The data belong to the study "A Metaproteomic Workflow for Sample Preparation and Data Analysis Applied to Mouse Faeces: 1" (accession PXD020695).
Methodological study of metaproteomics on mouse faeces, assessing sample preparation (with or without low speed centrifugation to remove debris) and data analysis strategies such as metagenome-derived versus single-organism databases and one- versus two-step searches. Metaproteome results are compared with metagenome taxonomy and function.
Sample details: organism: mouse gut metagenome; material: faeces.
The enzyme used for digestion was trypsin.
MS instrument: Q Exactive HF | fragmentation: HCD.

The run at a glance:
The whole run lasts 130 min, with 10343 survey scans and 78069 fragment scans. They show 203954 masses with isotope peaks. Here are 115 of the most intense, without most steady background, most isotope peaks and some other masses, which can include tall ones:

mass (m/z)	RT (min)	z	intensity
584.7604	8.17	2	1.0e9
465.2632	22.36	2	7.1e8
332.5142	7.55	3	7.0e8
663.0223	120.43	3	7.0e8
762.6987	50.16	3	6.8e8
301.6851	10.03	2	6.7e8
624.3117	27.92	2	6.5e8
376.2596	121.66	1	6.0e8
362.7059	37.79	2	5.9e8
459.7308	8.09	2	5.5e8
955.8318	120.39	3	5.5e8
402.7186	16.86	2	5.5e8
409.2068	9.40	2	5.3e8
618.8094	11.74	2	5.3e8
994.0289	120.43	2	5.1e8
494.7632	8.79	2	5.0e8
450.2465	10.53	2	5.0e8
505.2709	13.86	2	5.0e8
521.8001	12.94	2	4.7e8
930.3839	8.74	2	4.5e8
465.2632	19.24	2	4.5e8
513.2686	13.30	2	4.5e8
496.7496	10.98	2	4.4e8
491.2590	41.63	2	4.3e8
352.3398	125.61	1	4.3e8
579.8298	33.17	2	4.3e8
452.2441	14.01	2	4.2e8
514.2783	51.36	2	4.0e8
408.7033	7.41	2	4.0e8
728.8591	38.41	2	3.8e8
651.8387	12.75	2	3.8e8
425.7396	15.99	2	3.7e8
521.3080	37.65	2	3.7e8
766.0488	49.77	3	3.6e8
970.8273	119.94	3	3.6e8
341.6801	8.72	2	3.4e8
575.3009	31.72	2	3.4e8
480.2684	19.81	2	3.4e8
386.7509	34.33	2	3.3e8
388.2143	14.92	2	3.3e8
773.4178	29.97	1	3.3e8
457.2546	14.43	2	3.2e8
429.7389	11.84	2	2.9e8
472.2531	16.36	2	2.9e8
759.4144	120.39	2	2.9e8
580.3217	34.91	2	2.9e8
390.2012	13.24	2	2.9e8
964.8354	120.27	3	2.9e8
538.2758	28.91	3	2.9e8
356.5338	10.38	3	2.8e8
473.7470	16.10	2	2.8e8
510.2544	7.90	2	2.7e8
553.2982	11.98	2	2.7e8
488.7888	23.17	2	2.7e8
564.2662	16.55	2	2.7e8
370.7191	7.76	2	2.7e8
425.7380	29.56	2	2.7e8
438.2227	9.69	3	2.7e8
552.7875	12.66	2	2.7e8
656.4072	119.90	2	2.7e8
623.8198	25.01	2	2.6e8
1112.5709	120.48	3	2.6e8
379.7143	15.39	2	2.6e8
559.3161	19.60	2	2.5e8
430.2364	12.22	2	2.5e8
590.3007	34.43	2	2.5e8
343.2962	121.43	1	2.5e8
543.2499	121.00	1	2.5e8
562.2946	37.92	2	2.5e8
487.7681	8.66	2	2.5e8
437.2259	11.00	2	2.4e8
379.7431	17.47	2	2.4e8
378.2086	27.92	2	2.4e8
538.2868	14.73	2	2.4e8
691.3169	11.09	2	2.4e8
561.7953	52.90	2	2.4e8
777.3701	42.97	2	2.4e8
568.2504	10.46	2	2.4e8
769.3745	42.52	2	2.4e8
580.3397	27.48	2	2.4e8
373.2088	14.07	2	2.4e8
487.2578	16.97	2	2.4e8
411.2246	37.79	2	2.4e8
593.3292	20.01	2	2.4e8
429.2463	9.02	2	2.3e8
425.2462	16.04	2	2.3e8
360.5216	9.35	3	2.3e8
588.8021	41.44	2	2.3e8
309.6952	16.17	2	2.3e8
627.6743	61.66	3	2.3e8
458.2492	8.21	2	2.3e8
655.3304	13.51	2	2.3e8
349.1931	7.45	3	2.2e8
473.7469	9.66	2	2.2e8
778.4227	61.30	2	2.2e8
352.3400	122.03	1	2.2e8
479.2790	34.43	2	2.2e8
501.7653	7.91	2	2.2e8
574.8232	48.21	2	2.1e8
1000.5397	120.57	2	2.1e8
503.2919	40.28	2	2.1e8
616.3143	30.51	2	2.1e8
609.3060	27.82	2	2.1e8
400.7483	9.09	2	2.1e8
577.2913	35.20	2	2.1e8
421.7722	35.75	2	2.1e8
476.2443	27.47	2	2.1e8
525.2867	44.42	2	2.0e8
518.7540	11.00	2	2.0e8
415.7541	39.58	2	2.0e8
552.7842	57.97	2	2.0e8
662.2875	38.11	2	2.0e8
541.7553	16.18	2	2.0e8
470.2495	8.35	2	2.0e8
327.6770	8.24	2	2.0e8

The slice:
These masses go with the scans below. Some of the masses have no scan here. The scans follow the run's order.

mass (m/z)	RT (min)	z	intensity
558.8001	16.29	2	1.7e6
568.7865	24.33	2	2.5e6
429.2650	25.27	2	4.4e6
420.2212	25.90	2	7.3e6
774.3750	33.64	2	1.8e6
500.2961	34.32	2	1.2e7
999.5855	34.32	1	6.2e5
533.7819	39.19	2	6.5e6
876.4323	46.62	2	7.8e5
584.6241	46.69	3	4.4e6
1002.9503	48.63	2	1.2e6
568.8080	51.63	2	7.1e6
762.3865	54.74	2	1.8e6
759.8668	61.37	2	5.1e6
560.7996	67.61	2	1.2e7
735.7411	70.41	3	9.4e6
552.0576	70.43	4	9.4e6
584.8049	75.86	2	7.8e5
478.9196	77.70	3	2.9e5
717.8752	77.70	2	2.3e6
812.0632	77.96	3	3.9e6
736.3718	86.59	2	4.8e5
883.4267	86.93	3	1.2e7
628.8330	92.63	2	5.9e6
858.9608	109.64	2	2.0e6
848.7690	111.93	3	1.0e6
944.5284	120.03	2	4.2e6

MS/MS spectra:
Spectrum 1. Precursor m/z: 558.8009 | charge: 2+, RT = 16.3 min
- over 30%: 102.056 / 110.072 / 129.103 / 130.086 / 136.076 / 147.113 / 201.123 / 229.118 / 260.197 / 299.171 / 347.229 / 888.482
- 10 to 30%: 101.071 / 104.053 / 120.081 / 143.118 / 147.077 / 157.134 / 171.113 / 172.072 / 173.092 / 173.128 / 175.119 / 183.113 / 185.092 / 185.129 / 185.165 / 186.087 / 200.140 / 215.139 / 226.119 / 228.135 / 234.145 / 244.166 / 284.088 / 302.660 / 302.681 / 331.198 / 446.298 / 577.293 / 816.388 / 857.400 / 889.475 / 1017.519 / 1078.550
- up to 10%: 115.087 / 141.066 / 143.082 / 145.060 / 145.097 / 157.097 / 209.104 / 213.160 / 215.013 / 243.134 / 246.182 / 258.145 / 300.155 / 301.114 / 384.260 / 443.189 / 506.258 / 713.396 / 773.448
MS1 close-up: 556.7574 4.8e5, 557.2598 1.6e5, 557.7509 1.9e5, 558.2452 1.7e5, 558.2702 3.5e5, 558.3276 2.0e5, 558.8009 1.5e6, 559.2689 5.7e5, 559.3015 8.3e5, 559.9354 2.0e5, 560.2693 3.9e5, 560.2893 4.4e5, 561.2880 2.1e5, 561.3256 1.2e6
Best candidate: VEDNNVVTVK, probability 99%
Interpreted peaks:
| m/z | ion |
|---|---|
| 102.056 | immonium E |
| 129.103 | y1-H2O |
| 130.086 | y1-NH3 |
| 147.113 | y1 |
| 201.123 | a2 |
| 229.118 | b2 |
| 246.182 | y2 |
| 347.229 | y3 |
| 443.189 | internal-DNNV |
| 446.298 | y4 |
| 773.448 | y7 |
| 888.482 | y8 |
| 1017.519 | y9 |

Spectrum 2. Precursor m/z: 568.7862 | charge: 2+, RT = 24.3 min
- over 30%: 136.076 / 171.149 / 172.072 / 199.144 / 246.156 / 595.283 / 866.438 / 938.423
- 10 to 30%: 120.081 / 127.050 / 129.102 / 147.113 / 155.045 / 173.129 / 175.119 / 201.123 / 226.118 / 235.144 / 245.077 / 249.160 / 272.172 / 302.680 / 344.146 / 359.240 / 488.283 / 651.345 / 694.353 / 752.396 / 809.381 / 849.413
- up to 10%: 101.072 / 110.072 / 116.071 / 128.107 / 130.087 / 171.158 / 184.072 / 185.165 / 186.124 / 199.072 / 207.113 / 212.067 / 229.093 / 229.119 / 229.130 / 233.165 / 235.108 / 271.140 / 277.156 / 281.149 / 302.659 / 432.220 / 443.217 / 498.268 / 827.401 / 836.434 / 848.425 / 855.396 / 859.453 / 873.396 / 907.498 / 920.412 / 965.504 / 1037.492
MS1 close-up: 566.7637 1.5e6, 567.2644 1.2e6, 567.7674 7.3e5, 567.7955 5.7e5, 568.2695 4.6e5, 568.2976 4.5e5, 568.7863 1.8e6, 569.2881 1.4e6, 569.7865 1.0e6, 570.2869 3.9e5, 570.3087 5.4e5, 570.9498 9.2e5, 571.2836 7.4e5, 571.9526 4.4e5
Best candidate: VVEDVYADAR, probability 99%
Interpreted peaks:
| m/z | ion |
|---|---|
| 136.076 | immonium Y |
| 171.149 | a2 |
| 175.119 | y1 |
| 199.144 | b2 |
| 201.123 | internal-VE-CO |
| 207.113 | internal-YA-CO |
| 229.119 | internal-VE |
| 229.130 | y2-NH3 |
| 235.108 | internal-YA |
| 245.077 | internal-ED |
| 246.156 | y2 |
| 344.146 | internal-VED |
| 432.220 | y4 |
| 443.217 | b4 |
| 595.283 | y5 |
| 694.353 | y6 |
| 809.381 | y7 |
| 873.396 | b8-H2O |
| 920.412 | y8-H2O |
| 938.423 | y8 |
| 1037.492 | y9 |

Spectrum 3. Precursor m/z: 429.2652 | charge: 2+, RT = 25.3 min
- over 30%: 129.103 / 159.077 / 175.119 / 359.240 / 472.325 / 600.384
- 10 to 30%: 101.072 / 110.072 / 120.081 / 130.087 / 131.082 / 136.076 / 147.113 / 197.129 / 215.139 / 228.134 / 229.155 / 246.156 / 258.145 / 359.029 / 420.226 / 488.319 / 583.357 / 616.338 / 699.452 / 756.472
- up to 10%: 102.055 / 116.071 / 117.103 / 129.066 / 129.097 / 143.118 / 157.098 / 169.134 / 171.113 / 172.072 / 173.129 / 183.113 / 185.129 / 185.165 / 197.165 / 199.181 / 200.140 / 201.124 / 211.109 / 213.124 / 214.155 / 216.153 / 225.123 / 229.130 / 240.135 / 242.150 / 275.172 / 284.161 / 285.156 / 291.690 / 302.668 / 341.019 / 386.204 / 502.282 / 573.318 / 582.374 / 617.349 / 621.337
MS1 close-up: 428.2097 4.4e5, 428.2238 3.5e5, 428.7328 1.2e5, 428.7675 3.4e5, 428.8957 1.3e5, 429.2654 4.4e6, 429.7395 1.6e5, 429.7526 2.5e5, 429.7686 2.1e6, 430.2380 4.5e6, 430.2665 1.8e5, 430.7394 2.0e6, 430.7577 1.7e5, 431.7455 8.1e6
Best candidate: TGVQIIAR, probability 99%
Interpreted peaks:
| m/z | ion |
|---|---|
| 101.072 | immonium Q |
| 129.103 | internal-GV-CO |
| 131.082 | a2 |
| 157.098 | internal-GV |
| 159.077 | b2 |
| 175.119 | y1 |
| 185.129 | internal-IA |
| 200.140 | internal-VQ-CO |
| 214.155 | internal-QI-CO |
| 228.134 | internal-VQ |
| 229.130 | y2-NH3 |
| 240.135 | b3-H2O |
| 242.150 | internal-QI |
| 246.156 | y2 |
| 258.145 | b3 |
| 285.156 | internal-GVQ |
| 359.240 | y3 |
| 386.204 | b4 |
| 472.325 | y4 |
| 583.357 | y5-NH3 |
| 600.384 | y5 |
| 699.452 | y6 |
| 756.472 | y7 |

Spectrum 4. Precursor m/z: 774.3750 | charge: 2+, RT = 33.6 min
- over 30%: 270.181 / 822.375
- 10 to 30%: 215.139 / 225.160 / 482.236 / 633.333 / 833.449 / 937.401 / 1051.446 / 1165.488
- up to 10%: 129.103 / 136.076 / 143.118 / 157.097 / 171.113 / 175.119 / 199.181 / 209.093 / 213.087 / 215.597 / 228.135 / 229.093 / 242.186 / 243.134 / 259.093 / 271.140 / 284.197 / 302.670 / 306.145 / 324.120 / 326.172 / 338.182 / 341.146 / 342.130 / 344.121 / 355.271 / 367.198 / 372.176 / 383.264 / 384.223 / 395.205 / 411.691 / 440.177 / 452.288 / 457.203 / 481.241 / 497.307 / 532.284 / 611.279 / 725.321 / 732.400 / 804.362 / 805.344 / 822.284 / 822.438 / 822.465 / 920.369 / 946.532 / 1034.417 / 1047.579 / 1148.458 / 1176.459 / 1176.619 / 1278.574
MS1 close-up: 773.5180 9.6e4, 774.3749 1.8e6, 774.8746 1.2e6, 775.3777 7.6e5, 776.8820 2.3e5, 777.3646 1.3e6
Best candidate: VGIINNDPNESGYR, probability 99%
Interpreted peaks:
| m/z | ion |
|---|---|
| 129.103 | a2 |
| 136.076 | immonium Y |
| 143.118 | internal-GI-CO |
| 157.097 | b2 |
| 171.113 | internal-GI |
| 175.119 | y1 |
| 213.087 | internal-DP |
| 228.135 | internal-IN |
| 229.093 | internal-NN |
| 242.186 | a3 |
| 270.181 | b3 |
| 284.197 | internal-GII |
| 338.182 | y2 |
| 341.146 | internal-PNE |
| 344.121 | internal-NND |
| 355.271 | a4 |
| 383.264 | b4 |
| 395.205 | y3 |
| 411.691 | y7^2 |
| 457.203 | internal-INND |
| 482.236 | y4 |
| 497.307 | b5 |
| 611.279 | y5 |
| 725.321 | y6 |
| 804.362 | y7-H2O |
| 805.344 | y7-NH3 |
| 822.375 | y7 |
| 920.369 | y8-NH3 |
| 937.401 | y8 |
| 1034.417 | y9-NH3 |
| 1051.446 | y9 |
| 1148.458 | y10-NH3 |
| 1165.488 | y10 |
| 1278.574 | y11 |

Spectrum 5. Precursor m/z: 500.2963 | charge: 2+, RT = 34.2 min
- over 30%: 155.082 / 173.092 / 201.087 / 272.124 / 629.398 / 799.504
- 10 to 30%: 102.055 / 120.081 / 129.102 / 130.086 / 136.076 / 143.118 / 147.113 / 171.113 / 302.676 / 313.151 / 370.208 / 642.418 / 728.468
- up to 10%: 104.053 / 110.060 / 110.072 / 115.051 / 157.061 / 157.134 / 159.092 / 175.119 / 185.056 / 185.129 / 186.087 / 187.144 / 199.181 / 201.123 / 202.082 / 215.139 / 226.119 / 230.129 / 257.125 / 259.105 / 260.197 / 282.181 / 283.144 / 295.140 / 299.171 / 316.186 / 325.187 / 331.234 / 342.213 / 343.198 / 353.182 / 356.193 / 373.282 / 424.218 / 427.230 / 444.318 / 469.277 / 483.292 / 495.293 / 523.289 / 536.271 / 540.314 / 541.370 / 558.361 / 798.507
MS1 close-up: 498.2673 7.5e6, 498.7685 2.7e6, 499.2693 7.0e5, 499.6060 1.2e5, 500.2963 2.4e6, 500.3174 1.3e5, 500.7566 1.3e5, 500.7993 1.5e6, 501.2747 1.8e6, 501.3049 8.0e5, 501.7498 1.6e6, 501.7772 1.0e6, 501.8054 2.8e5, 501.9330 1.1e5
Best candidate: AEAVANALIK, probability 99%
Interpreted peaks:
| m/z | ion |
|---|---|
| 102.055 | immonium E |
| 129.102 | y1-H2O |
| 130.086 | y1-NH3 |
| 143.118 | internal-AV-CO |
| 147.113 | y1 |
| 157.134 | internal-AL-CO |
| 171.113 | internal-AV |
| 173.092 | a2 |
| 185.129 | internal-AL |
| 186.087 | internal-AN |
| 201.087 | b2 |
| 257.125 | internal-ANA |
| 260.197 | y2 |
| 272.124 | b3 |
| 299.171 | internal-NAL |
| 353.182 | b4-H2O |
| 356.193 | internal-AVAN |
| 370.208 | internal-ANAL |
| 373.282 | y3 |
| 424.218 | b5-H2O |
| 444.318 | y4 |
| 558.361 | y5 |
| 629.398 | y6 |
| 728.468 | y7 |
| 799.504 | y8 |

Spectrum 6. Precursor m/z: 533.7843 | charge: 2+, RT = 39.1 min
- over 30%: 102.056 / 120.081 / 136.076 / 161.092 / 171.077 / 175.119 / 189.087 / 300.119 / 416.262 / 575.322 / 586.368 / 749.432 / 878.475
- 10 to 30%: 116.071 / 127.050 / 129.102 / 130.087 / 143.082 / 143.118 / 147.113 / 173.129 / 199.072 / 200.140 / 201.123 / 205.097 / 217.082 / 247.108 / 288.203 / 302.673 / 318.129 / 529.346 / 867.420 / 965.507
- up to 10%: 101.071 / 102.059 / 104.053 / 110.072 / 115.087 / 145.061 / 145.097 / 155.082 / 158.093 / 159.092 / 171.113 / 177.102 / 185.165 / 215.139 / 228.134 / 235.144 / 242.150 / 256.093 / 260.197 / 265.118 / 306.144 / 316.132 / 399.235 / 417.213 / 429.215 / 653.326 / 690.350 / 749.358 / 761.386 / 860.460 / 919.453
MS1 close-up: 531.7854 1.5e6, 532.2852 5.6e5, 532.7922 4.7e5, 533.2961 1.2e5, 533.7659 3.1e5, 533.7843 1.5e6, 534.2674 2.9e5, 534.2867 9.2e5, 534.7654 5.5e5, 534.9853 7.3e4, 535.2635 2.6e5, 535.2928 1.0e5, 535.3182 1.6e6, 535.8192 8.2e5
Best candidate: TSEYGLQLR, probability 99%
Interpreted peaks:
| m/z | ion |
|---|---|
| 101.071 | immonium Q |
| 102.056 | immonium E |
| 136.076 | immonium Y |
| 143.118 | internal-GL-CO |
| 158.093 | y1-NH3 |
| 161.092 | a2 |
| 171.077 | b2-H2O |
| 171.113 | internal-GL |
| 175.119 | y1 |
| 189.087 | b2 |
| 199.072 | internal-SE-H2O |
| 217.082 | internal-SE |
| 242.150 | internal-LQ |
| 288.203 | y2 |
| 300.119 | b3-H2O |
| 318.129 | b3 |
| 399.235 | y3-NH3 |
| 416.262 | y3 |
| 529.346 | y4 |
| 586.368 | y5 |
| 749.432 | y6 |
| 860.460 | y7-H2O |
| 878.475 | y7 |
| 965.507 | y8 |

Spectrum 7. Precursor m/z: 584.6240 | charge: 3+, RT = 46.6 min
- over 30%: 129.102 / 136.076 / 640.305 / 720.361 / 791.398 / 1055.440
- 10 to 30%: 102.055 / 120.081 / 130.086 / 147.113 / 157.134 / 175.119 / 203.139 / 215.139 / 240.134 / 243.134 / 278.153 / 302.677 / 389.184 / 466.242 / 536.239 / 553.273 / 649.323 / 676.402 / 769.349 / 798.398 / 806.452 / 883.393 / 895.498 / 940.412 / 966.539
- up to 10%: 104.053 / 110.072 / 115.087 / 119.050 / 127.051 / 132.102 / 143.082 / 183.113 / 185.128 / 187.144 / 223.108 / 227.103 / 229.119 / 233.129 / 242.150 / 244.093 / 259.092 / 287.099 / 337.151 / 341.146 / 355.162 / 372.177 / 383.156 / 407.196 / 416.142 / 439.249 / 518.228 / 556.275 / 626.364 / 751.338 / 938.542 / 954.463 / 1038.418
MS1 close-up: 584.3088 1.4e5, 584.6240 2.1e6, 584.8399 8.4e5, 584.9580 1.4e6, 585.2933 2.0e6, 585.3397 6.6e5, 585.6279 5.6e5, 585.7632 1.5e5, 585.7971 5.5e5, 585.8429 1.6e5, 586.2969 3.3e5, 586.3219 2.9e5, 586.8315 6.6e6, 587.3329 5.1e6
Best candidate: IEKPENSYAALEEMK, probability 99%
Interpreted peaks:
| m/z | ion |
|---|---|
| 102.055 | immonium E |
| 104.053 | immonium M |
| 129.102 | y1-H2O |
| 130.086 | y1-NH3 |
| 136.076 | immonium Y |
| 147.113 | y1 |
| 215.139 | a2 |
| 243.134 | b2 |
| 278.153 | y2 |
| 341.146 | internal-PEN |
| 372.177 | internal-LEE |
| 389.184 | y3-H2O |
| 407.196 | y3 |
| 518.228 | y4-H2O |
| 536.239 | y4 |
| 649.323 | y5 |
| 720.361 | y6 |
| 791.398 | y7 |
| 798.398 | b7 |
| 954.463 | y8 |

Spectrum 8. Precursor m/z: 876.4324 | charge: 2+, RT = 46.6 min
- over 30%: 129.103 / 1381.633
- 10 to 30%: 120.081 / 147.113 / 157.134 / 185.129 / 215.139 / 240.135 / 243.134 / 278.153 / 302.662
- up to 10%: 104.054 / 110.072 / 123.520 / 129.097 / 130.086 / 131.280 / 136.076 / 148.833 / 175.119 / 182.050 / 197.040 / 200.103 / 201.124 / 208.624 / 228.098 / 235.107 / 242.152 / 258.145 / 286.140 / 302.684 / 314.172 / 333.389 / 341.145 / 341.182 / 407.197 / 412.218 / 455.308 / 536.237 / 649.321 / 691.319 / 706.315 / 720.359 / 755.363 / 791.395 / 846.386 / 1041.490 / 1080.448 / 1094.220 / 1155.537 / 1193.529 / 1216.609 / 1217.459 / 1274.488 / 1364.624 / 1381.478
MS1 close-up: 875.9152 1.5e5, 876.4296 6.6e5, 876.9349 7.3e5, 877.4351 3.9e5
Same neutral mass as scan 7, in a different charge state and at about the same time. Recurring here: that scan's b2, y1, y2, y3, y4, y5, y6 and y7.
Best candidate: IEKPENSYAALEEMK, probability 99%
Interpreted peaks:
| m/z | ion |
|---|---|
| 104.054 | immonium M |
| 129.103 | y1-H2O |
| 130.086 | y1-NH3 |
| 136.076 | immonium Y |
| 147.113 | y1 |
| 215.139 | a2 |
| 243.134 | b2 |
| 278.153 | y2 |
| 314.172 | internal-ALE |
| 341.145 | internal-PEN |
| 407.197 | y3 |
| 536.237 | y4 |
| 649.321 | y5 |
| 691.319 | y12^2 |
| 720.359 | y6 |
| 755.363 | y13^2 |
| 791.395 | y7 |
| 1041.490 | y9 |
| 1155.537 | y10 |
| 1216.609 | b11 |
| 1381.633 | y12 |

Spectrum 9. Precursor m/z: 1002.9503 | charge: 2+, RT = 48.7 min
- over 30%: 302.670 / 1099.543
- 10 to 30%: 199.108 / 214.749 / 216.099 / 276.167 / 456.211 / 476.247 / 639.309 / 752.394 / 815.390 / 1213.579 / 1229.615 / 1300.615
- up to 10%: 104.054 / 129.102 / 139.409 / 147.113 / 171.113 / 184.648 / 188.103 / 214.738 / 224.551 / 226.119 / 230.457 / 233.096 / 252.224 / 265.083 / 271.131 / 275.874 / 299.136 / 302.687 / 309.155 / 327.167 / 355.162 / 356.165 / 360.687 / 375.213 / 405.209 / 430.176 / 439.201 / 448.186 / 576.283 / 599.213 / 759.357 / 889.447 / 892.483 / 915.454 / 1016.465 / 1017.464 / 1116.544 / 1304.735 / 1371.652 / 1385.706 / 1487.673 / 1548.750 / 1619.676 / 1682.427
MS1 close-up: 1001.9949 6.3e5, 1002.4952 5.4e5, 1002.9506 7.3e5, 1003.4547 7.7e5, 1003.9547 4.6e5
Best candidate: MTNTADASNPSYLYAETR, probability 99%
Interpreted peaks:
| m/z | ion |
|---|---|
| 104.054 | immonium M |
| 188.103 | internal-TN-CO |
| 216.099 | internal-TN |
| 233.096 | b2 |
| 276.167 | y2 |
| 299.136 | internal-SNP |
| 405.209 | y3 |
| 430.176 | b4-H2O |
| 448.186 | b4 |
| 476.247 | y4 |
| 639.309 | y5 |
| 752.394 | y6 |
| 915.454 | y7 |
| 1099.543 | y9 |
| 1213.579 | y10 |
| 1300.615 | y11 |
| 1371.652 | y12 |

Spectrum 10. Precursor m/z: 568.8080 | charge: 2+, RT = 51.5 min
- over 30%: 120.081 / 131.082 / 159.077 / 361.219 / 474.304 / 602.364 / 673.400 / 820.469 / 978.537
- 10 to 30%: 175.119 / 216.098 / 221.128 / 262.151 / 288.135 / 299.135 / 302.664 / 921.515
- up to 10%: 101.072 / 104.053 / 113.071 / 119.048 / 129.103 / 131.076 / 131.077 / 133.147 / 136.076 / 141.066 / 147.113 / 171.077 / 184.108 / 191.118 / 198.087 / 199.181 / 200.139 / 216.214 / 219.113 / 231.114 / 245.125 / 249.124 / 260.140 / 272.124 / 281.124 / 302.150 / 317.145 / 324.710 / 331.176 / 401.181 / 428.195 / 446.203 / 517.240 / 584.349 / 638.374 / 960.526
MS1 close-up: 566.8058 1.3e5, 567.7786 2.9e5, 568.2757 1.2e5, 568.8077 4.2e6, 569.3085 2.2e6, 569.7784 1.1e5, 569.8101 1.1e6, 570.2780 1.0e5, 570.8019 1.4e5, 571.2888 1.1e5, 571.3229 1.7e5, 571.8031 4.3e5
Best candidate: SAGTFAQLVSR, probability 99%
Interpreted peaks:
| m/z | ion |
|---|---|
| 101.072 | immonium Q |
| 120.081 | immonium F |
| 131.082 | a2 |
| 141.066 | b2-H2O |
| 159.077 | b2 |
| 175.119 | y1 |
| 191.118 | internal-FA-CO |
| 198.087 | b3-H2O |
| 216.098 | b3 |
| 219.113 | internal-FA |
| 221.128 | internal-TF-CO |
| 231.114 | internal-TF-H2O |
| 245.125 | y2-NH3 |
| 249.124 | internal-TF |
| 262.151 | y2 |
| 299.135 | b4-H2O |
| 317.145 | b4 |
| 361.219 | y3 |
| 446.203 | b5-H2O |
| 474.304 | y4 |
| 517.240 | b6-H2O |
| 584.349 | y5-H2O |
| 602.364 | y5 |
| 673.400 | y6 |
| 820.469 | y7 |
| 921.515 | y8 |
| 960.526 | y9-H2O |
| 978.537 | y9 |

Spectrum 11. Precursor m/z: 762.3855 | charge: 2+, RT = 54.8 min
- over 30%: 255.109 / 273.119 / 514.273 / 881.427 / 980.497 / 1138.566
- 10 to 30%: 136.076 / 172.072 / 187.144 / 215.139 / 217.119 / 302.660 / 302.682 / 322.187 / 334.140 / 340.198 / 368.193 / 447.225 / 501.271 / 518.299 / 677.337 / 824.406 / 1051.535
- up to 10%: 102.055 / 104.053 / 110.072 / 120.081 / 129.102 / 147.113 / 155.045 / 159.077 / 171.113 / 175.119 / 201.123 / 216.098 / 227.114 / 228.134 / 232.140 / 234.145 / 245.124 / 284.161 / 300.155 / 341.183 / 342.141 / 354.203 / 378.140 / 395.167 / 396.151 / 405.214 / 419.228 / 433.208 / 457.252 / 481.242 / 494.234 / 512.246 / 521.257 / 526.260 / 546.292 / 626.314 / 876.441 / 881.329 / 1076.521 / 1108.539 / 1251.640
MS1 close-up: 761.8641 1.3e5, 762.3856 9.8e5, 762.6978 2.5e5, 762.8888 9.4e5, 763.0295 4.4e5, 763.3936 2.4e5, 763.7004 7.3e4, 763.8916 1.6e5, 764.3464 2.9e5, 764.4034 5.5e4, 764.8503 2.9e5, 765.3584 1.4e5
Best candidate: GNTISAVGFYGPQGR, probability 99%
Interpreted peaks:
| m/z | ion |
|---|---|
| 120.081 | immonium F |
| 136.076 | immonium Y |
| 155.045 | b2-NH3 |
| 159.077 | internal-SA |
| 171.113 | internal-AV |
| 172.072 | b2 |
| 175.119 | y1 |
| 187.144 | internal-TI-CO |
| 201.123 | internal-IS |
| 215.139 | internal-TI |
| 216.098 | internal-NT |
| 228.134 | internal-AVG |
| 232.140 | y2 |
| 245.124 | a3 |
| 255.109 | b3-H2O |
| 273.119 | b3 |
| 368.193 | b4-H2O |
| 457.252 | y4 |
| 514.273 | y5 |
| 626.314 | b7-NH3 |
| 677.337 | y6 |
| 824.406 | y7 |
| 881.427 | y8 |
| 980.497 | y9 |
| 1051.535 | y10 |
| 1138.566 | y11 |
| 1251.640 | y12 |

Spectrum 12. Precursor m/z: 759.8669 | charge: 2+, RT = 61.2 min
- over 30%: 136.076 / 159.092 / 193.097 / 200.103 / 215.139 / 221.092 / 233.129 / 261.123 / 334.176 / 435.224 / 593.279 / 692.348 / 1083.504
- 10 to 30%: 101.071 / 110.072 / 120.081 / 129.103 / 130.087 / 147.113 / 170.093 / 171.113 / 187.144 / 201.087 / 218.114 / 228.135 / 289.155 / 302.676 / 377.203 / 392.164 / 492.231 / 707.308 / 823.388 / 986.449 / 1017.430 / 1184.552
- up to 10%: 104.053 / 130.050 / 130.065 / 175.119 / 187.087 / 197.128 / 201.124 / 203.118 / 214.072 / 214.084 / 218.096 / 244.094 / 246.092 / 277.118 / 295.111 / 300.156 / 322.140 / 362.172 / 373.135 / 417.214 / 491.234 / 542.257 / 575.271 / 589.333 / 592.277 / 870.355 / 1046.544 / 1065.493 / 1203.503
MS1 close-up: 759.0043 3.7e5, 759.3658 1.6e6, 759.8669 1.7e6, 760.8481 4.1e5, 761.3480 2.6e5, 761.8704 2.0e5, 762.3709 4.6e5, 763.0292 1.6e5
Best candidate: GYITPYMVTDTEK picked at isotope +1, probability 99%
Interpreted peaks:
| m/z | ion |
|---|---|
| 104.053 | immonium M |
| 129.103 | y1-H2O |
| 130.087 | y1-NH3 |
| 136.076 | immonium Y |
| 147.113 | y1 |
| 187.144 | internal-IT-CO |
| 193.097 | a2 |
| 197.128 | internal-IT-H2O |
| 201.124 | internal-VT |
| 215.139 | internal-IT |
| 221.092 | b2 |
| 233.129 | internal-PY-CO |
| 261.123 | internal-PY |
| 295.111 | internal-YM |
| 334.176 | b3 |
| 362.172 | internal-TPY |
| 377.203 | y3 |
| 392.164 | internal-PYM |
| 417.214 | b4-H2O |
| 435.224 | b4 |
| 491.234 | internal-PYMV |
| 492.231 | y4 |
| 542.257 | y9^2 |
| 575.271 | y5-H2O |
| 592.277 | internal-PYMVT |
| 593.279 | y5 |
| 692.348 | y6 |
| 707.308 | internal-PYMVTD |
| 823.388 | y7 |
| 986.449 | y8 |
| 1065.493 | y9-H2O |
| 1083.504 | y9 |
| 1184.552 | y10 |

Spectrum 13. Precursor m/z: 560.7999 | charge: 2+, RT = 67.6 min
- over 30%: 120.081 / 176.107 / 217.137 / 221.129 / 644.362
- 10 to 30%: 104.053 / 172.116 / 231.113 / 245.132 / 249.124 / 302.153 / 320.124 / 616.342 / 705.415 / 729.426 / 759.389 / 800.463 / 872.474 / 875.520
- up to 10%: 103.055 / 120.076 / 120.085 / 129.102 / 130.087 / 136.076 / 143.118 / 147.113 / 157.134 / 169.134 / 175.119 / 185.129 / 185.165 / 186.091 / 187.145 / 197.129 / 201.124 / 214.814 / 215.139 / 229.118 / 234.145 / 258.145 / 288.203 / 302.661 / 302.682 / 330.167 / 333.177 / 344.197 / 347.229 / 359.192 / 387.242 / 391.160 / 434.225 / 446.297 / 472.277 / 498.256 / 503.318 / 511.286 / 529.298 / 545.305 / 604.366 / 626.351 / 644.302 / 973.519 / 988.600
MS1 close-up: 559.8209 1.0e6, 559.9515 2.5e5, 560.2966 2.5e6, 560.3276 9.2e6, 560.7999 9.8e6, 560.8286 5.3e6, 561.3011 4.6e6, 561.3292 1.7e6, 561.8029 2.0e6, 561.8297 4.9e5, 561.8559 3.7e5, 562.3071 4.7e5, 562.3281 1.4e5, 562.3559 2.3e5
Best candidate: DGFALAQEIR picked at isotope +1, probability 85%; else something else, probability 15%
Interpreted peaks:
| m/z | ion |
|---|---|
| 120.081 | immonium F |
| 175.119 | y1 |
| 288.203 | y2 |
| 320.124 | b3 |
| 391.160 | b4 |
| 545.305 | y4 |
| 616.342 | y5 |
| 729.426 | y6 |
| 800.463 | y7 |

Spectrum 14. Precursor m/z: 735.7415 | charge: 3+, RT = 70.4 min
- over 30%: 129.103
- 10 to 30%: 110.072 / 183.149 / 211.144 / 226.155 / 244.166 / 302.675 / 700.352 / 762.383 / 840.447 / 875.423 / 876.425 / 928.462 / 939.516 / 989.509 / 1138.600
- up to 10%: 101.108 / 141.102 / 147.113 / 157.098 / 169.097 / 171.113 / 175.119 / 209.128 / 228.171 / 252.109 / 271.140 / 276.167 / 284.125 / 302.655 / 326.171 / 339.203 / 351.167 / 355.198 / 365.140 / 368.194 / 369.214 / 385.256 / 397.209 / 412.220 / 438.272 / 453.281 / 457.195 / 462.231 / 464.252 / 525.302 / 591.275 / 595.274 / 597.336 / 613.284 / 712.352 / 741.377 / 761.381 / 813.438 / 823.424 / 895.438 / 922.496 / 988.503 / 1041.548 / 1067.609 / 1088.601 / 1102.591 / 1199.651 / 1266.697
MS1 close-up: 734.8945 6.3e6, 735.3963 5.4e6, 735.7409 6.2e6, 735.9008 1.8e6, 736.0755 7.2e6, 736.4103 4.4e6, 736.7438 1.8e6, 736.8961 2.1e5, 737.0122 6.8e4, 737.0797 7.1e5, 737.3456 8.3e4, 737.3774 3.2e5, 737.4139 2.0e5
Best candidate: KPADITDVVKPIDLPTEEPK, probability 99%
Interpreted peaks:
| m/z | ion |
|---|---|
| 101.108 | a1 |
| 129.103 | y1-H2O |
| 147.113 | y1 |
| 209.128 | b2-NH3 |
| 226.155 | b2 |
| 244.166 | y2 |
| 284.125 | internal-PAD |
| 326.171 | internal-PID |
| 355.198 | y3-H2O |
| 397.209 | internal-PADI |
| 412.220 | b4 |
| 457.195 | internal-PTEE |
| 525.302 | b5 |
| 613.284 | internal-PADITD |
| 700.352 | y6 |
| 741.377 | b7 |
| 813.438 | y7 |
| 823.424 | b8-NH3 |
| 840.447 | b8 |
| 922.496 | b9-NH3 |
| 928.462 | y8 |
| 939.516 | b9 |
| 1041.548 | y9 |
| 1067.609 | b10 |
| 1138.600 | y10 |
| 1266.697 | y11 |

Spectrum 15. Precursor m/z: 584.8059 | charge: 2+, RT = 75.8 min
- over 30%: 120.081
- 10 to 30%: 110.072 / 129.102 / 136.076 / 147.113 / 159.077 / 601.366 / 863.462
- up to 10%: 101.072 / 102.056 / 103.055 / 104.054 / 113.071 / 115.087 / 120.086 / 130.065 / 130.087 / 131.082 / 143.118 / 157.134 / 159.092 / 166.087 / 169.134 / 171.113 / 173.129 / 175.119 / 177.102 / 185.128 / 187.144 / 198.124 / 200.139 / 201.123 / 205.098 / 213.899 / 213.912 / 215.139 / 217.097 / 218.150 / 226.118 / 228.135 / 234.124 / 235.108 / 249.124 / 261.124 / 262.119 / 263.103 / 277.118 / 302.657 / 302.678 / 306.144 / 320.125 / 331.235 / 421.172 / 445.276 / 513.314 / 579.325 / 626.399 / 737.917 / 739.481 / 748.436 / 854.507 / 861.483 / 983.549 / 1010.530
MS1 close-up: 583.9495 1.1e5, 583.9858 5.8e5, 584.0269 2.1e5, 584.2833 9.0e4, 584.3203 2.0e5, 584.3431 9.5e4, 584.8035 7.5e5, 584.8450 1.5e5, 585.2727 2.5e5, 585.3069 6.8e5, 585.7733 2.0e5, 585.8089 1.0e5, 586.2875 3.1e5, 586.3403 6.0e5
Best candidate: TGFDFGVNIAK, probability 99%
Interpreted peaks:
| m/z | ion |
|---|---|
| 120.081 | immonium F |
| 129.102 | y1-H2O |
| 130.087 | y1-NH3 |
| 131.082 | a2 |
| 147.113 | y1 |
| 157.134 | internal-IA-CO |
| 159.077 | b2 |
| 177.102 | internal-GF-CO |
| 185.128 | internal-IA |
| 200.139 | y2-H2O |
| 201.123 | y2-NH3 |
| 205.098 | internal-GF |
| 218.150 | y2 |
| 228.135 | internal-NI |
| 235.108 | internal-FD-CO |
| 263.103 | internal-FD |
| 306.144 | b3 |
| 320.125 | internal-GFD |
| 331.235 | y3 |
| 421.172 | b4 |
| 445.276 | y4 |
| 601.366 | y6 |
| 748.436 | y7 |
| 863.462 | y8 |
| 1010.530 | y9 |

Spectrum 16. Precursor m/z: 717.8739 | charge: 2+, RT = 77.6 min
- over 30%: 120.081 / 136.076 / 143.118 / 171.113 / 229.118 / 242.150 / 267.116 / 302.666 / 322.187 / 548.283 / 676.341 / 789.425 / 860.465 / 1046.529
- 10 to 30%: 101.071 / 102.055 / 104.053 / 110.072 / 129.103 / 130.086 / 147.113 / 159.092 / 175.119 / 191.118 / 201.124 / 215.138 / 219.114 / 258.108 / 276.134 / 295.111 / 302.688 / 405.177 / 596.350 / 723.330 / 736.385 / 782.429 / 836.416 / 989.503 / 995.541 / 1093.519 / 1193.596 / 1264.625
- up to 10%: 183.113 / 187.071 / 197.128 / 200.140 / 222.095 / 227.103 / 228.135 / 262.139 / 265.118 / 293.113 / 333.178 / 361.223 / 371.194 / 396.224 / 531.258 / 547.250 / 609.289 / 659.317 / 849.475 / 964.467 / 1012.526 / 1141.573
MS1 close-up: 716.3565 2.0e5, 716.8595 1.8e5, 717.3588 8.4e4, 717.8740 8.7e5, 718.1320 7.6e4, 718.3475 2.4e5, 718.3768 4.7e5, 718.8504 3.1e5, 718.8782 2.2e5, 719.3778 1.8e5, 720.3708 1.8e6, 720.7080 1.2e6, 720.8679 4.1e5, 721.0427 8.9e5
Best candidate: AVAFGEALQPEFR, probability 99%
Interpreted peaks:
| m/z | ion |
|---|---|
| 101.071 | immonium Q |
| 102.055 | immonium E |
| 120.081 | immonium F |
| 143.118 | a2 |
| 171.113 | b2 |
| 175.119 | y1 |
| 187.071 | internal-GE |
| 191.118 | internal-AF-CO |
| 219.114 | internal-AF |
| 227.103 | internal-PE |
| 242.150 | b3 |
| 258.108 | internal-GEA |
| 276.134 | internal-AFG |
| 322.187 | y2 |
| 371.194 | internal-GEAL |
| 405.177 | internal-AFGE |
| 531.258 | y4-NH3 |
| 548.283 | y4 |
| 659.317 | y5-NH3 |
| 676.341 | y5 |
| 789.425 | y6 |
| 860.465 | y7 |
| 989.503 | y8 |
| 1046.529 | y9 |
| 1193.596 | y10 |
| 1264.625 | y11 |

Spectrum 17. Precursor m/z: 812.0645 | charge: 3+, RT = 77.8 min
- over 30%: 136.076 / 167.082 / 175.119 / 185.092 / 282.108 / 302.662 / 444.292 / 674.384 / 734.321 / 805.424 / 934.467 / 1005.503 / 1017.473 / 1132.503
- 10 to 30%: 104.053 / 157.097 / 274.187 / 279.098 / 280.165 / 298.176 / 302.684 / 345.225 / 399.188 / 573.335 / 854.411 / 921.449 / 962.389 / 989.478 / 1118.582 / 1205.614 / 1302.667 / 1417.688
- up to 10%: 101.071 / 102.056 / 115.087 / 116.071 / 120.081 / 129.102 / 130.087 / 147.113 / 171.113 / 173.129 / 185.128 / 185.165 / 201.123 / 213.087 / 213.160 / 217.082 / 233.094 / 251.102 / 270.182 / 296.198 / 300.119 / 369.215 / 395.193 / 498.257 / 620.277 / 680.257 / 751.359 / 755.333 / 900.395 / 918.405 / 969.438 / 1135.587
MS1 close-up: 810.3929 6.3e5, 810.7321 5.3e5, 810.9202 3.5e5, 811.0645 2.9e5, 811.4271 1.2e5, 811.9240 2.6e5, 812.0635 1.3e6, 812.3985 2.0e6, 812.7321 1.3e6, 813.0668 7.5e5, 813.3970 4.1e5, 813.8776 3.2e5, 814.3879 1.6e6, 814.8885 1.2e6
Best candidate: YDANRNPSVDPSLAEMTEVAVR, probability 99%
Interpreted peaks:
| m/z | ion |
|---|---|
| 102.056 | immonium E |
| 104.053 | immonium M |
| 136.076 | immonium Y |
| 157.097 | internal-PS-CO |
| 167.082 | internal-PS-H2O |
| 171.113 | internal-VA |
| 173.129 | internal-SL-CO |
| 175.119 | y1 |
| 185.092 | internal-PS |
| 185.128 | internal-LA |
| 201.123 | internal-SL |
| 213.087 | internal-DP |
| 233.094 | internal-MT |
| 251.102 | a2 |
| 270.182 | internal-VAV |
| 274.187 | y2 |
| 279.098 | b2 |
| 280.165 | internal-PSL-H2O |
| 282.108 | internal-DPS-H2O |
| 298.176 | internal-PSL |
| 300.119 | internal-DPS |
| 345.225 | y3 |
| 369.215 | internal-PSLA |
| 399.188 | internal-PSVD |
| 444.292 | y4 |
| 498.257 | internal-PSLAE |
| 573.335 | y5 |
| 620.277 | b5 |
| 674.384 | y6 |
| 734.321 | b6 |
| 805.424 | y7 |
| 900.395 | b8-H2O |
| 918.405 | b8 |
| 934.467 | y8 |
| 989.478 | a9 |
| 1005.503 | y9 |
| 1017.473 | b9 |
| 1118.582 | y10 |
| 1132.503 | b10 |
| 1205.614 | y11 |
| 1302.667 | y12 |
| 1417.688 | y13 |

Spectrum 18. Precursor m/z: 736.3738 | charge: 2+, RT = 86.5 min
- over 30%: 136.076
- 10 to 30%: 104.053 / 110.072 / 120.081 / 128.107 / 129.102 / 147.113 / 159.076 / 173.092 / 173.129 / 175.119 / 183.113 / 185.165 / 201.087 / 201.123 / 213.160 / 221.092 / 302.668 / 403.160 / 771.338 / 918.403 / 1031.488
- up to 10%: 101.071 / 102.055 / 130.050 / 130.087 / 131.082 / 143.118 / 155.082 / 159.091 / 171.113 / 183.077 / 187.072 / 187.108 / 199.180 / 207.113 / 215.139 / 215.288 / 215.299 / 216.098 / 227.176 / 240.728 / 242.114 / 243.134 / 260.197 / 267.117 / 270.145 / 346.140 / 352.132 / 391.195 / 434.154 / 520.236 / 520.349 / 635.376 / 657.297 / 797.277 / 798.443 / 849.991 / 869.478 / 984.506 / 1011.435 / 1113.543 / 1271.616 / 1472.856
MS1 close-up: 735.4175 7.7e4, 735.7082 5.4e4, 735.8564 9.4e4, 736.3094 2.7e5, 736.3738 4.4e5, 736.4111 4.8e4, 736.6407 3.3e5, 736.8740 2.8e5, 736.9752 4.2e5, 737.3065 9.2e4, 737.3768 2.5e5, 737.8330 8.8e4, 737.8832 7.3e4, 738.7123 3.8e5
Best candidate: VTSAEDAYDFILK, probability 99%
Interpreted peaks:
| m/z | ion |
|---|---|
| 102.055 | immonium E |
| 120.081 | immonium F |
| 129.102 | y1-H2O |
| 130.087 | y1-NH3 |
| 131.082 | internal-SA-CO |
| 136.076 | immonium Y |
| 147.113 | y1 |
| 159.076 | internal-SA |
| 173.092 | internal-AE-CO |
| 173.129 | a2 |
| 183.077 | internal-AE-H2O |
| 183.113 | b2-H2O |
| 187.072 | internal-DA |
| 199.180 | internal-IL-CO |
| 201.087 | internal-AE |
| 201.123 | b2 |
| 227.176 | internal-IL |
| 260.197 | y2 |
| 270.145 | b3-H2O |
| 520.349 | y4 |
| 635.376 | y5 |
| 798.443 | y6 |
| 869.478 | y7 |
| 984.506 | y8 |
| 1113.543 | y9 |
| 1271.616 | y11 |

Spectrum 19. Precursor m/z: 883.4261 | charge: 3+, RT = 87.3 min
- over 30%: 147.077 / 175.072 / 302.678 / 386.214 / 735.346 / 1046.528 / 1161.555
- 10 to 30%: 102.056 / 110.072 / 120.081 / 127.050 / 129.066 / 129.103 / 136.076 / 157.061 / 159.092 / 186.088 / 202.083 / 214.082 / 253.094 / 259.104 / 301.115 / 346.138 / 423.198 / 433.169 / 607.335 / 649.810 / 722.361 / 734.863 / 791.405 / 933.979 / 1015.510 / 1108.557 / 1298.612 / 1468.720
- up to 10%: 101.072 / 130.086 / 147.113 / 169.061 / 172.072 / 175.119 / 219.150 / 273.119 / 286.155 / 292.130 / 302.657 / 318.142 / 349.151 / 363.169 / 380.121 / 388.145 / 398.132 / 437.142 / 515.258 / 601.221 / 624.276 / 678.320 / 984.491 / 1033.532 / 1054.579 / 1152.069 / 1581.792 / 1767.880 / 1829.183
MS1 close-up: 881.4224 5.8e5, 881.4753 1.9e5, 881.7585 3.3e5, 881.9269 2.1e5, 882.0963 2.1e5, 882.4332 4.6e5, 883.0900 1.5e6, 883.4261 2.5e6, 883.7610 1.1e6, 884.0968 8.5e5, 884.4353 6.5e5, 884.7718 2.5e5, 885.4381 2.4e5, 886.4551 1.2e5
Best candidate: SSGNSGQYVWIGLHDPTLGYEPNR picked at isotope +1, probability 45%; else SSGNSGQ(deam)YVWIGLHDPTLGYEPNR, probability 40%
Either deamidation, or the instrument picked a heavier isotope.
Interpreted peaks (best match):
| m/z | ion |
|---|---|
| 101.072 | immonium Q |
| 102.056 | immonium E |
| 110.072 | immonium H |
| 136.076 | immonium Y |
| 147.077 | a2 |
| 157.061 | b2-H2O |
| 159.092 | immonium W |
| 172.072 | internal-GN |
| 175.072 | b2 |
| 175.119 | y1 |
| 186.088 | internal-GQ |
| 202.083 | internal-NS |
| 214.082 | b3-H2O |
| 253.094 | internal-HD |
| 259.104 | internal-SGN |
| 273.119 | internal-SGQ |
| 286.155 | internal-VW |
| 292.130 | internal-QY |
| 318.142 | a4 |
| 346.138 | b4 |
| 349.151 | internal-GQY |
| 386.214 | y3 |
| 423.198 | internal-GLHD |
| 433.169 | b5 |
| 515.258 | y4 |
| 601.221 | b7-NH3 |
| 649.810 | y11^2 |
| 678.320 | y5 |
| 734.863 | y13^2 |
| 735.346 | y6 |
| 791.405 | y14^2 |
| 933.979 | y16^2 |
| 1015.510 | y17^2 |
| 1046.528 | y9 |
| 1161.555 | y10 |
| 1298.612 | y11 |
| 1468.720 | y13 |
| 1581.792 | y14 |
| 1767.880 | y15 |

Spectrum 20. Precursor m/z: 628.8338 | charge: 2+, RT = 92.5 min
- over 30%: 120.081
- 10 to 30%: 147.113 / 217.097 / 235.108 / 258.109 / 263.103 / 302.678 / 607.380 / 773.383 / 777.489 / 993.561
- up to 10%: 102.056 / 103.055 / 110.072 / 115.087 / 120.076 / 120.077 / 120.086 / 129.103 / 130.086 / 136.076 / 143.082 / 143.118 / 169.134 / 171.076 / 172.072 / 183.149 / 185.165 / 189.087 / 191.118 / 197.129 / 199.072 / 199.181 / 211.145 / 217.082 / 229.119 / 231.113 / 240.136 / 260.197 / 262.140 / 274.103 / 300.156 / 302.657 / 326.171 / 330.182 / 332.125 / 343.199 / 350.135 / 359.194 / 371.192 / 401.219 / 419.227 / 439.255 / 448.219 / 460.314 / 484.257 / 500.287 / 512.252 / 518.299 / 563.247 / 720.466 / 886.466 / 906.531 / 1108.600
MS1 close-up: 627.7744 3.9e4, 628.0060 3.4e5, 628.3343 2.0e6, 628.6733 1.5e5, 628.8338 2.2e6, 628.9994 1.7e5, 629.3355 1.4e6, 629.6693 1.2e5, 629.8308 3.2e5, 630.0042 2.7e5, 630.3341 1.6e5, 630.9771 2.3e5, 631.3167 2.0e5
Best candidate: AADLLPIDWDK, probability 99%
Interpreted peaks:
| m/z | ion |
|---|---|
| 115.087 | a2 |
| 129.103 | y1-H2O |
| 130.086 | y1-NH3 |
| 143.082 | b2 |
| 147.113 | y1 |
| 258.109 | b3 |
| 262.140 | y2 |
| 300.156 | internal-ADL |
| 326.171 | internal-PID |
| 343.199 | a4 |
| 371.192 | b4 |
| 439.255 | internal-DLLP |
| 448.219 | y3 |
| 512.252 | internal-PIDW |
| 563.247 | y4 |
| 773.383 | y6 |
| 886.466 | y7 |

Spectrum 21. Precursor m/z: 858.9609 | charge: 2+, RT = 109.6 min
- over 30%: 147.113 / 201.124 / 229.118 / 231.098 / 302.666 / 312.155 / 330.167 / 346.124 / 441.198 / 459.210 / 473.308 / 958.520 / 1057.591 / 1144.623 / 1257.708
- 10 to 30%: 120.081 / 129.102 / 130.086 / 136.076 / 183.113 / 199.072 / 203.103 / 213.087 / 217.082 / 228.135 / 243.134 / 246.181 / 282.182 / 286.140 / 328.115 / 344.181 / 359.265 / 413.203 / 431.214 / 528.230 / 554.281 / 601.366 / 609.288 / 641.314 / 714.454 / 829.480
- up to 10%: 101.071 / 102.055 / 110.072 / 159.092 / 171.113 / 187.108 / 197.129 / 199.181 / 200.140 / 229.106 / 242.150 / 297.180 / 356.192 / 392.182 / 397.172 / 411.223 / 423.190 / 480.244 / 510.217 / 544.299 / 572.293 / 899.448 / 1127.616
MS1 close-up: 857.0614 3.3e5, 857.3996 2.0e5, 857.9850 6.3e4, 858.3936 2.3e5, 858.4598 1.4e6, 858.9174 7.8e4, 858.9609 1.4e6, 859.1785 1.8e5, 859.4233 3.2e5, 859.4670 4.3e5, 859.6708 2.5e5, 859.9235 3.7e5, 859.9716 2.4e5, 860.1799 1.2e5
Best candidate: LDTELSVEDLQNLVK picked at isotope +1, probability 99%
Interpreted peaks:
| m/z | ion |
|---|---|
| 101.071 | immonium Q |
| 102.055 | immonium E |
| 129.102 | y1-H2O |
| 130.086 | y1-NH3 |
| 147.113 | y1 |
| 187.108 | internal-SV |
| 199.072 | internal-DT-H2O |
| 200.140 | internal-NL-CO |
| 201.124 | a2 |
| 203.103 | internal-TE-CO |
| 213.087 | internal-TE-H2O |
| 217.082 | internal-DT |
| 228.135 | internal-NL |
| 229.118 | b2 |
| 231.098 | internal-TE |
| 242.150 | internal-LQ |
| 243.134 | internal-EL |
| 246.181 | y2 |
| 312.155 | b3-H2O |
| 328.115 | internal-DTE-H2O |
| 330.167 | b3 |
| 344.181 | internal-TEL |
| 346.124 | internal-DTE |
| 356.192 | internal-LQN |
| 359.265 | y3 |
| 431.214 | a4 |
| 441.198 | b4-H2O |
| 459.210 | b4 |
| 473.308 | y4 |
| 544.299 | a5 |
| 554.281 | b5-H2O |
| 572.293 | b5 |
| 601.366 | y5 |
| 641.314 | b6-H2O |
| 714.454 | y6 |
| 829.480 | y7 |
| 958.520 | y8 |
| 1057.591 | y9 |
| 1144.623 | y10 |
| 1257.708 | y11 |

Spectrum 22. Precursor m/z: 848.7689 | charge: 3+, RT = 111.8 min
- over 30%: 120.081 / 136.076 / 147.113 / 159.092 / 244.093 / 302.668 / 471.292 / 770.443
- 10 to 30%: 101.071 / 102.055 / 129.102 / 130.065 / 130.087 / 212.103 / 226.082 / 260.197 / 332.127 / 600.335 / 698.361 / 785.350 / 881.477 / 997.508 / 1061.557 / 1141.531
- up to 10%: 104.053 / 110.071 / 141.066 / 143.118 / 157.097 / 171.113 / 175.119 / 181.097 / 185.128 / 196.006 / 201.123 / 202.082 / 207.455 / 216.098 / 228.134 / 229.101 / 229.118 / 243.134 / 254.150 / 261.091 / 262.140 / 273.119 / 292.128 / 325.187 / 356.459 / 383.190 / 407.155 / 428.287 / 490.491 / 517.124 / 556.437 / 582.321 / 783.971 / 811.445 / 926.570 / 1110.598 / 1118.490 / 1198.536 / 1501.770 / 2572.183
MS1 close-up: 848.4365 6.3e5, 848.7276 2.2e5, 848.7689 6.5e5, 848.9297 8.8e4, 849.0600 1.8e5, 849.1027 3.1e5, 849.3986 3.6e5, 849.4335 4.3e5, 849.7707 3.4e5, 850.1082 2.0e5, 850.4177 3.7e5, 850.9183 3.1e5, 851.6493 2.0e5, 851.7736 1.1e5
Best candidate: VALNHYIADLENEYQGIEPNLK picked at isotope +1, probability 95%
Interpreted peaks:
| m/z | ion |
|---|---|
| 101.071 | immonium Q |
| 102.055 | immonium E |
| 110.071 | immonium H |
| 129.102 | y1-H2O |
| 130.087 | y1-NH3 |
| 136.076 | immonium Y |
| 143.118 | a2 |
| 147.113 | y1 |
| 171.113 | b2 |
| 185.128 | internal-AL |
| 201.123 | internal-DL-CO |
| 212.103 | internal-PN |
| 216.098 | internal-EN-CO |
| 226.082 | internal-EN-H2O |
| 228.134 | internal-LN |
| 229.118 | internal-DL |
| 243.134 | internal-LE |
| 244.093 | internal-EN |
| 260.197 | y2 |
| 292.128 | internal-YQ |
| 325.187 | internal-PNL |
| 407.155 | internal-NEY |
| 471.292 | y4 |
| 582.321 | y5-H2O |
| 600.335 | y5 |
| 698.361 | b6 |
| 770.443 | y7 |
| 811.445 | b7 |
| 881.477 | y8-NH3 |
| 997.508 | b9 |
| 1061.557 | y9 |
| 1110.598 | b10 |

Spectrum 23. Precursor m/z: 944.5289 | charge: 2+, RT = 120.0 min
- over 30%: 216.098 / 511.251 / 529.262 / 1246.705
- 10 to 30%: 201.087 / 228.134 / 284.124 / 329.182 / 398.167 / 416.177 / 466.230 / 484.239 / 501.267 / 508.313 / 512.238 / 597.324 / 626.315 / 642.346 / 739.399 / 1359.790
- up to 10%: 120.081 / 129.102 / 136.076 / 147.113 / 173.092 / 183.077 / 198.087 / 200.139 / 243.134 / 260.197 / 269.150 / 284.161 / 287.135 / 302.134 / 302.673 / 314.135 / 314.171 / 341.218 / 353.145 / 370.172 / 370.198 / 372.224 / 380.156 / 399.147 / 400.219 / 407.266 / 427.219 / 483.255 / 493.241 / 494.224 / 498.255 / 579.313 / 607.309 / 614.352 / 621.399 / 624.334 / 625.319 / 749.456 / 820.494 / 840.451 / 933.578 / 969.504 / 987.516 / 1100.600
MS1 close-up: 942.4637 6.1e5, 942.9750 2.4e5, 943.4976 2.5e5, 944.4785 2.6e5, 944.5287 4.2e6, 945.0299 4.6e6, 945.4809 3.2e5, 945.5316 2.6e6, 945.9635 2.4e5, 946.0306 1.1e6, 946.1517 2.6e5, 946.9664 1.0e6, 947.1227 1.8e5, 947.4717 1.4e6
Best candidate: EATNILPSEIAQITFLK, probability 99%
Interpreted peaks:
| m/z | ion |
|---|---|
| 120.081 | immonium F |
| 129.102 | y1-H2O |
| 147.113 | y1 |
| 173.092 | a2 |
| 183.077 | b2-H2O |
| 198.087 | internal-TN-H2O |
| 200.139 | internal-NI-CO |
| 201.087 | b2 |
| 216.098 | internal-TN |
| 228.134 | internal-NI |
| 243.134 | internal-EI |
| 260.197 | y2 |
| 284.124 | b3-H2O |
| 287.135 | internal-ATN |
| 302.134 | b3 |
| 314.135 | internal-PSE |
| 314.171 | internal-EIA |
| 329.182 | internal-TNI |
| 341.218 | internal-NIL |
| 398.167 | b4-H2O |
| 399.147 | b4-NH3 |
| 400.219 | internal-ATNI |
| 407.266 | y3 |
| 416.177 | b4 |
| 427.219 | internal-LPSE |
| 498.255 | internal-PSEIA |
| 501.267 | a5 |
| 508.313 | y4 |
| 511.251 | b5-H2O |
| 512.238 | b5-NH3 |
| 529.262 | b5 |
| 614.352 | a6 |
| 621.399 | y5 |
| 624.334 | b6-H2O |
| 625.319 | b6-NH3 |
| 626.315 | internal-PSEIAQ |
| 642.346 | b6 |
| 739.399 | b7 |
| 749.456 | y6 |
| 820.494 | y7 |
| 933.578 | y8 |
| 1246.705 | y11 |
| 1359.790 | y12 |

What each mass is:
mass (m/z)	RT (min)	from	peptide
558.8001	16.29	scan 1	VEDNNVVTVK
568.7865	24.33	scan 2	VVEDVYADAR
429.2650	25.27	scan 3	TGVQIIAR
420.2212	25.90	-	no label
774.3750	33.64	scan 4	VGIINNDPNESGYR
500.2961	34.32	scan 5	AEAVANALIK
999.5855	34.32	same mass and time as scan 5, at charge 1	AEAVANALIK
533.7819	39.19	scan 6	TSEYGLQLR
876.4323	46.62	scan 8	IEKPENSYAALEEMK
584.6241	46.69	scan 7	IEKPENSYAALEEMK
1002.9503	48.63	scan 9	MTNTADASNPSYLYAETR
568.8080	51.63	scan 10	SAGTFAQLVSR
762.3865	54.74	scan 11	GNTISAVGFYGPQGR
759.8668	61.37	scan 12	GYITPYMVTDTEK picked at isotope +1
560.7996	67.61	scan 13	DGFALAQEIR picked at isotope +1
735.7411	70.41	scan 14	KPADITDVVKPIDLPTEEPK
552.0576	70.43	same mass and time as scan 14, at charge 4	KPADITDVVKPIDLPTEEPK
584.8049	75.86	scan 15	TGFDFGVNIAK
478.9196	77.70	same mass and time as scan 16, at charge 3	AVAFGEALQPEFR
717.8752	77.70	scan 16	AVAFGEALQPEFR
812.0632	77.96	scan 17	YDANRNPSVDPSLAEMTEVAVR
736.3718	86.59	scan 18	VTSAEDAYDFILK
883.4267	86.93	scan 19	SSGNSGQYVWIGLHDPTLGYEPNR picked at isotope +1 (uncertain)
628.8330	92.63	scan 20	AADLLPIDWDK
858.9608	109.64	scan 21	LDTELSVEDLQNLVK picked at isotope +1
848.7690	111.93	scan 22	VALNHYIADLENEYQGIEPNLK picked at isotope +1
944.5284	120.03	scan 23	EATNILPSEIAQITFLK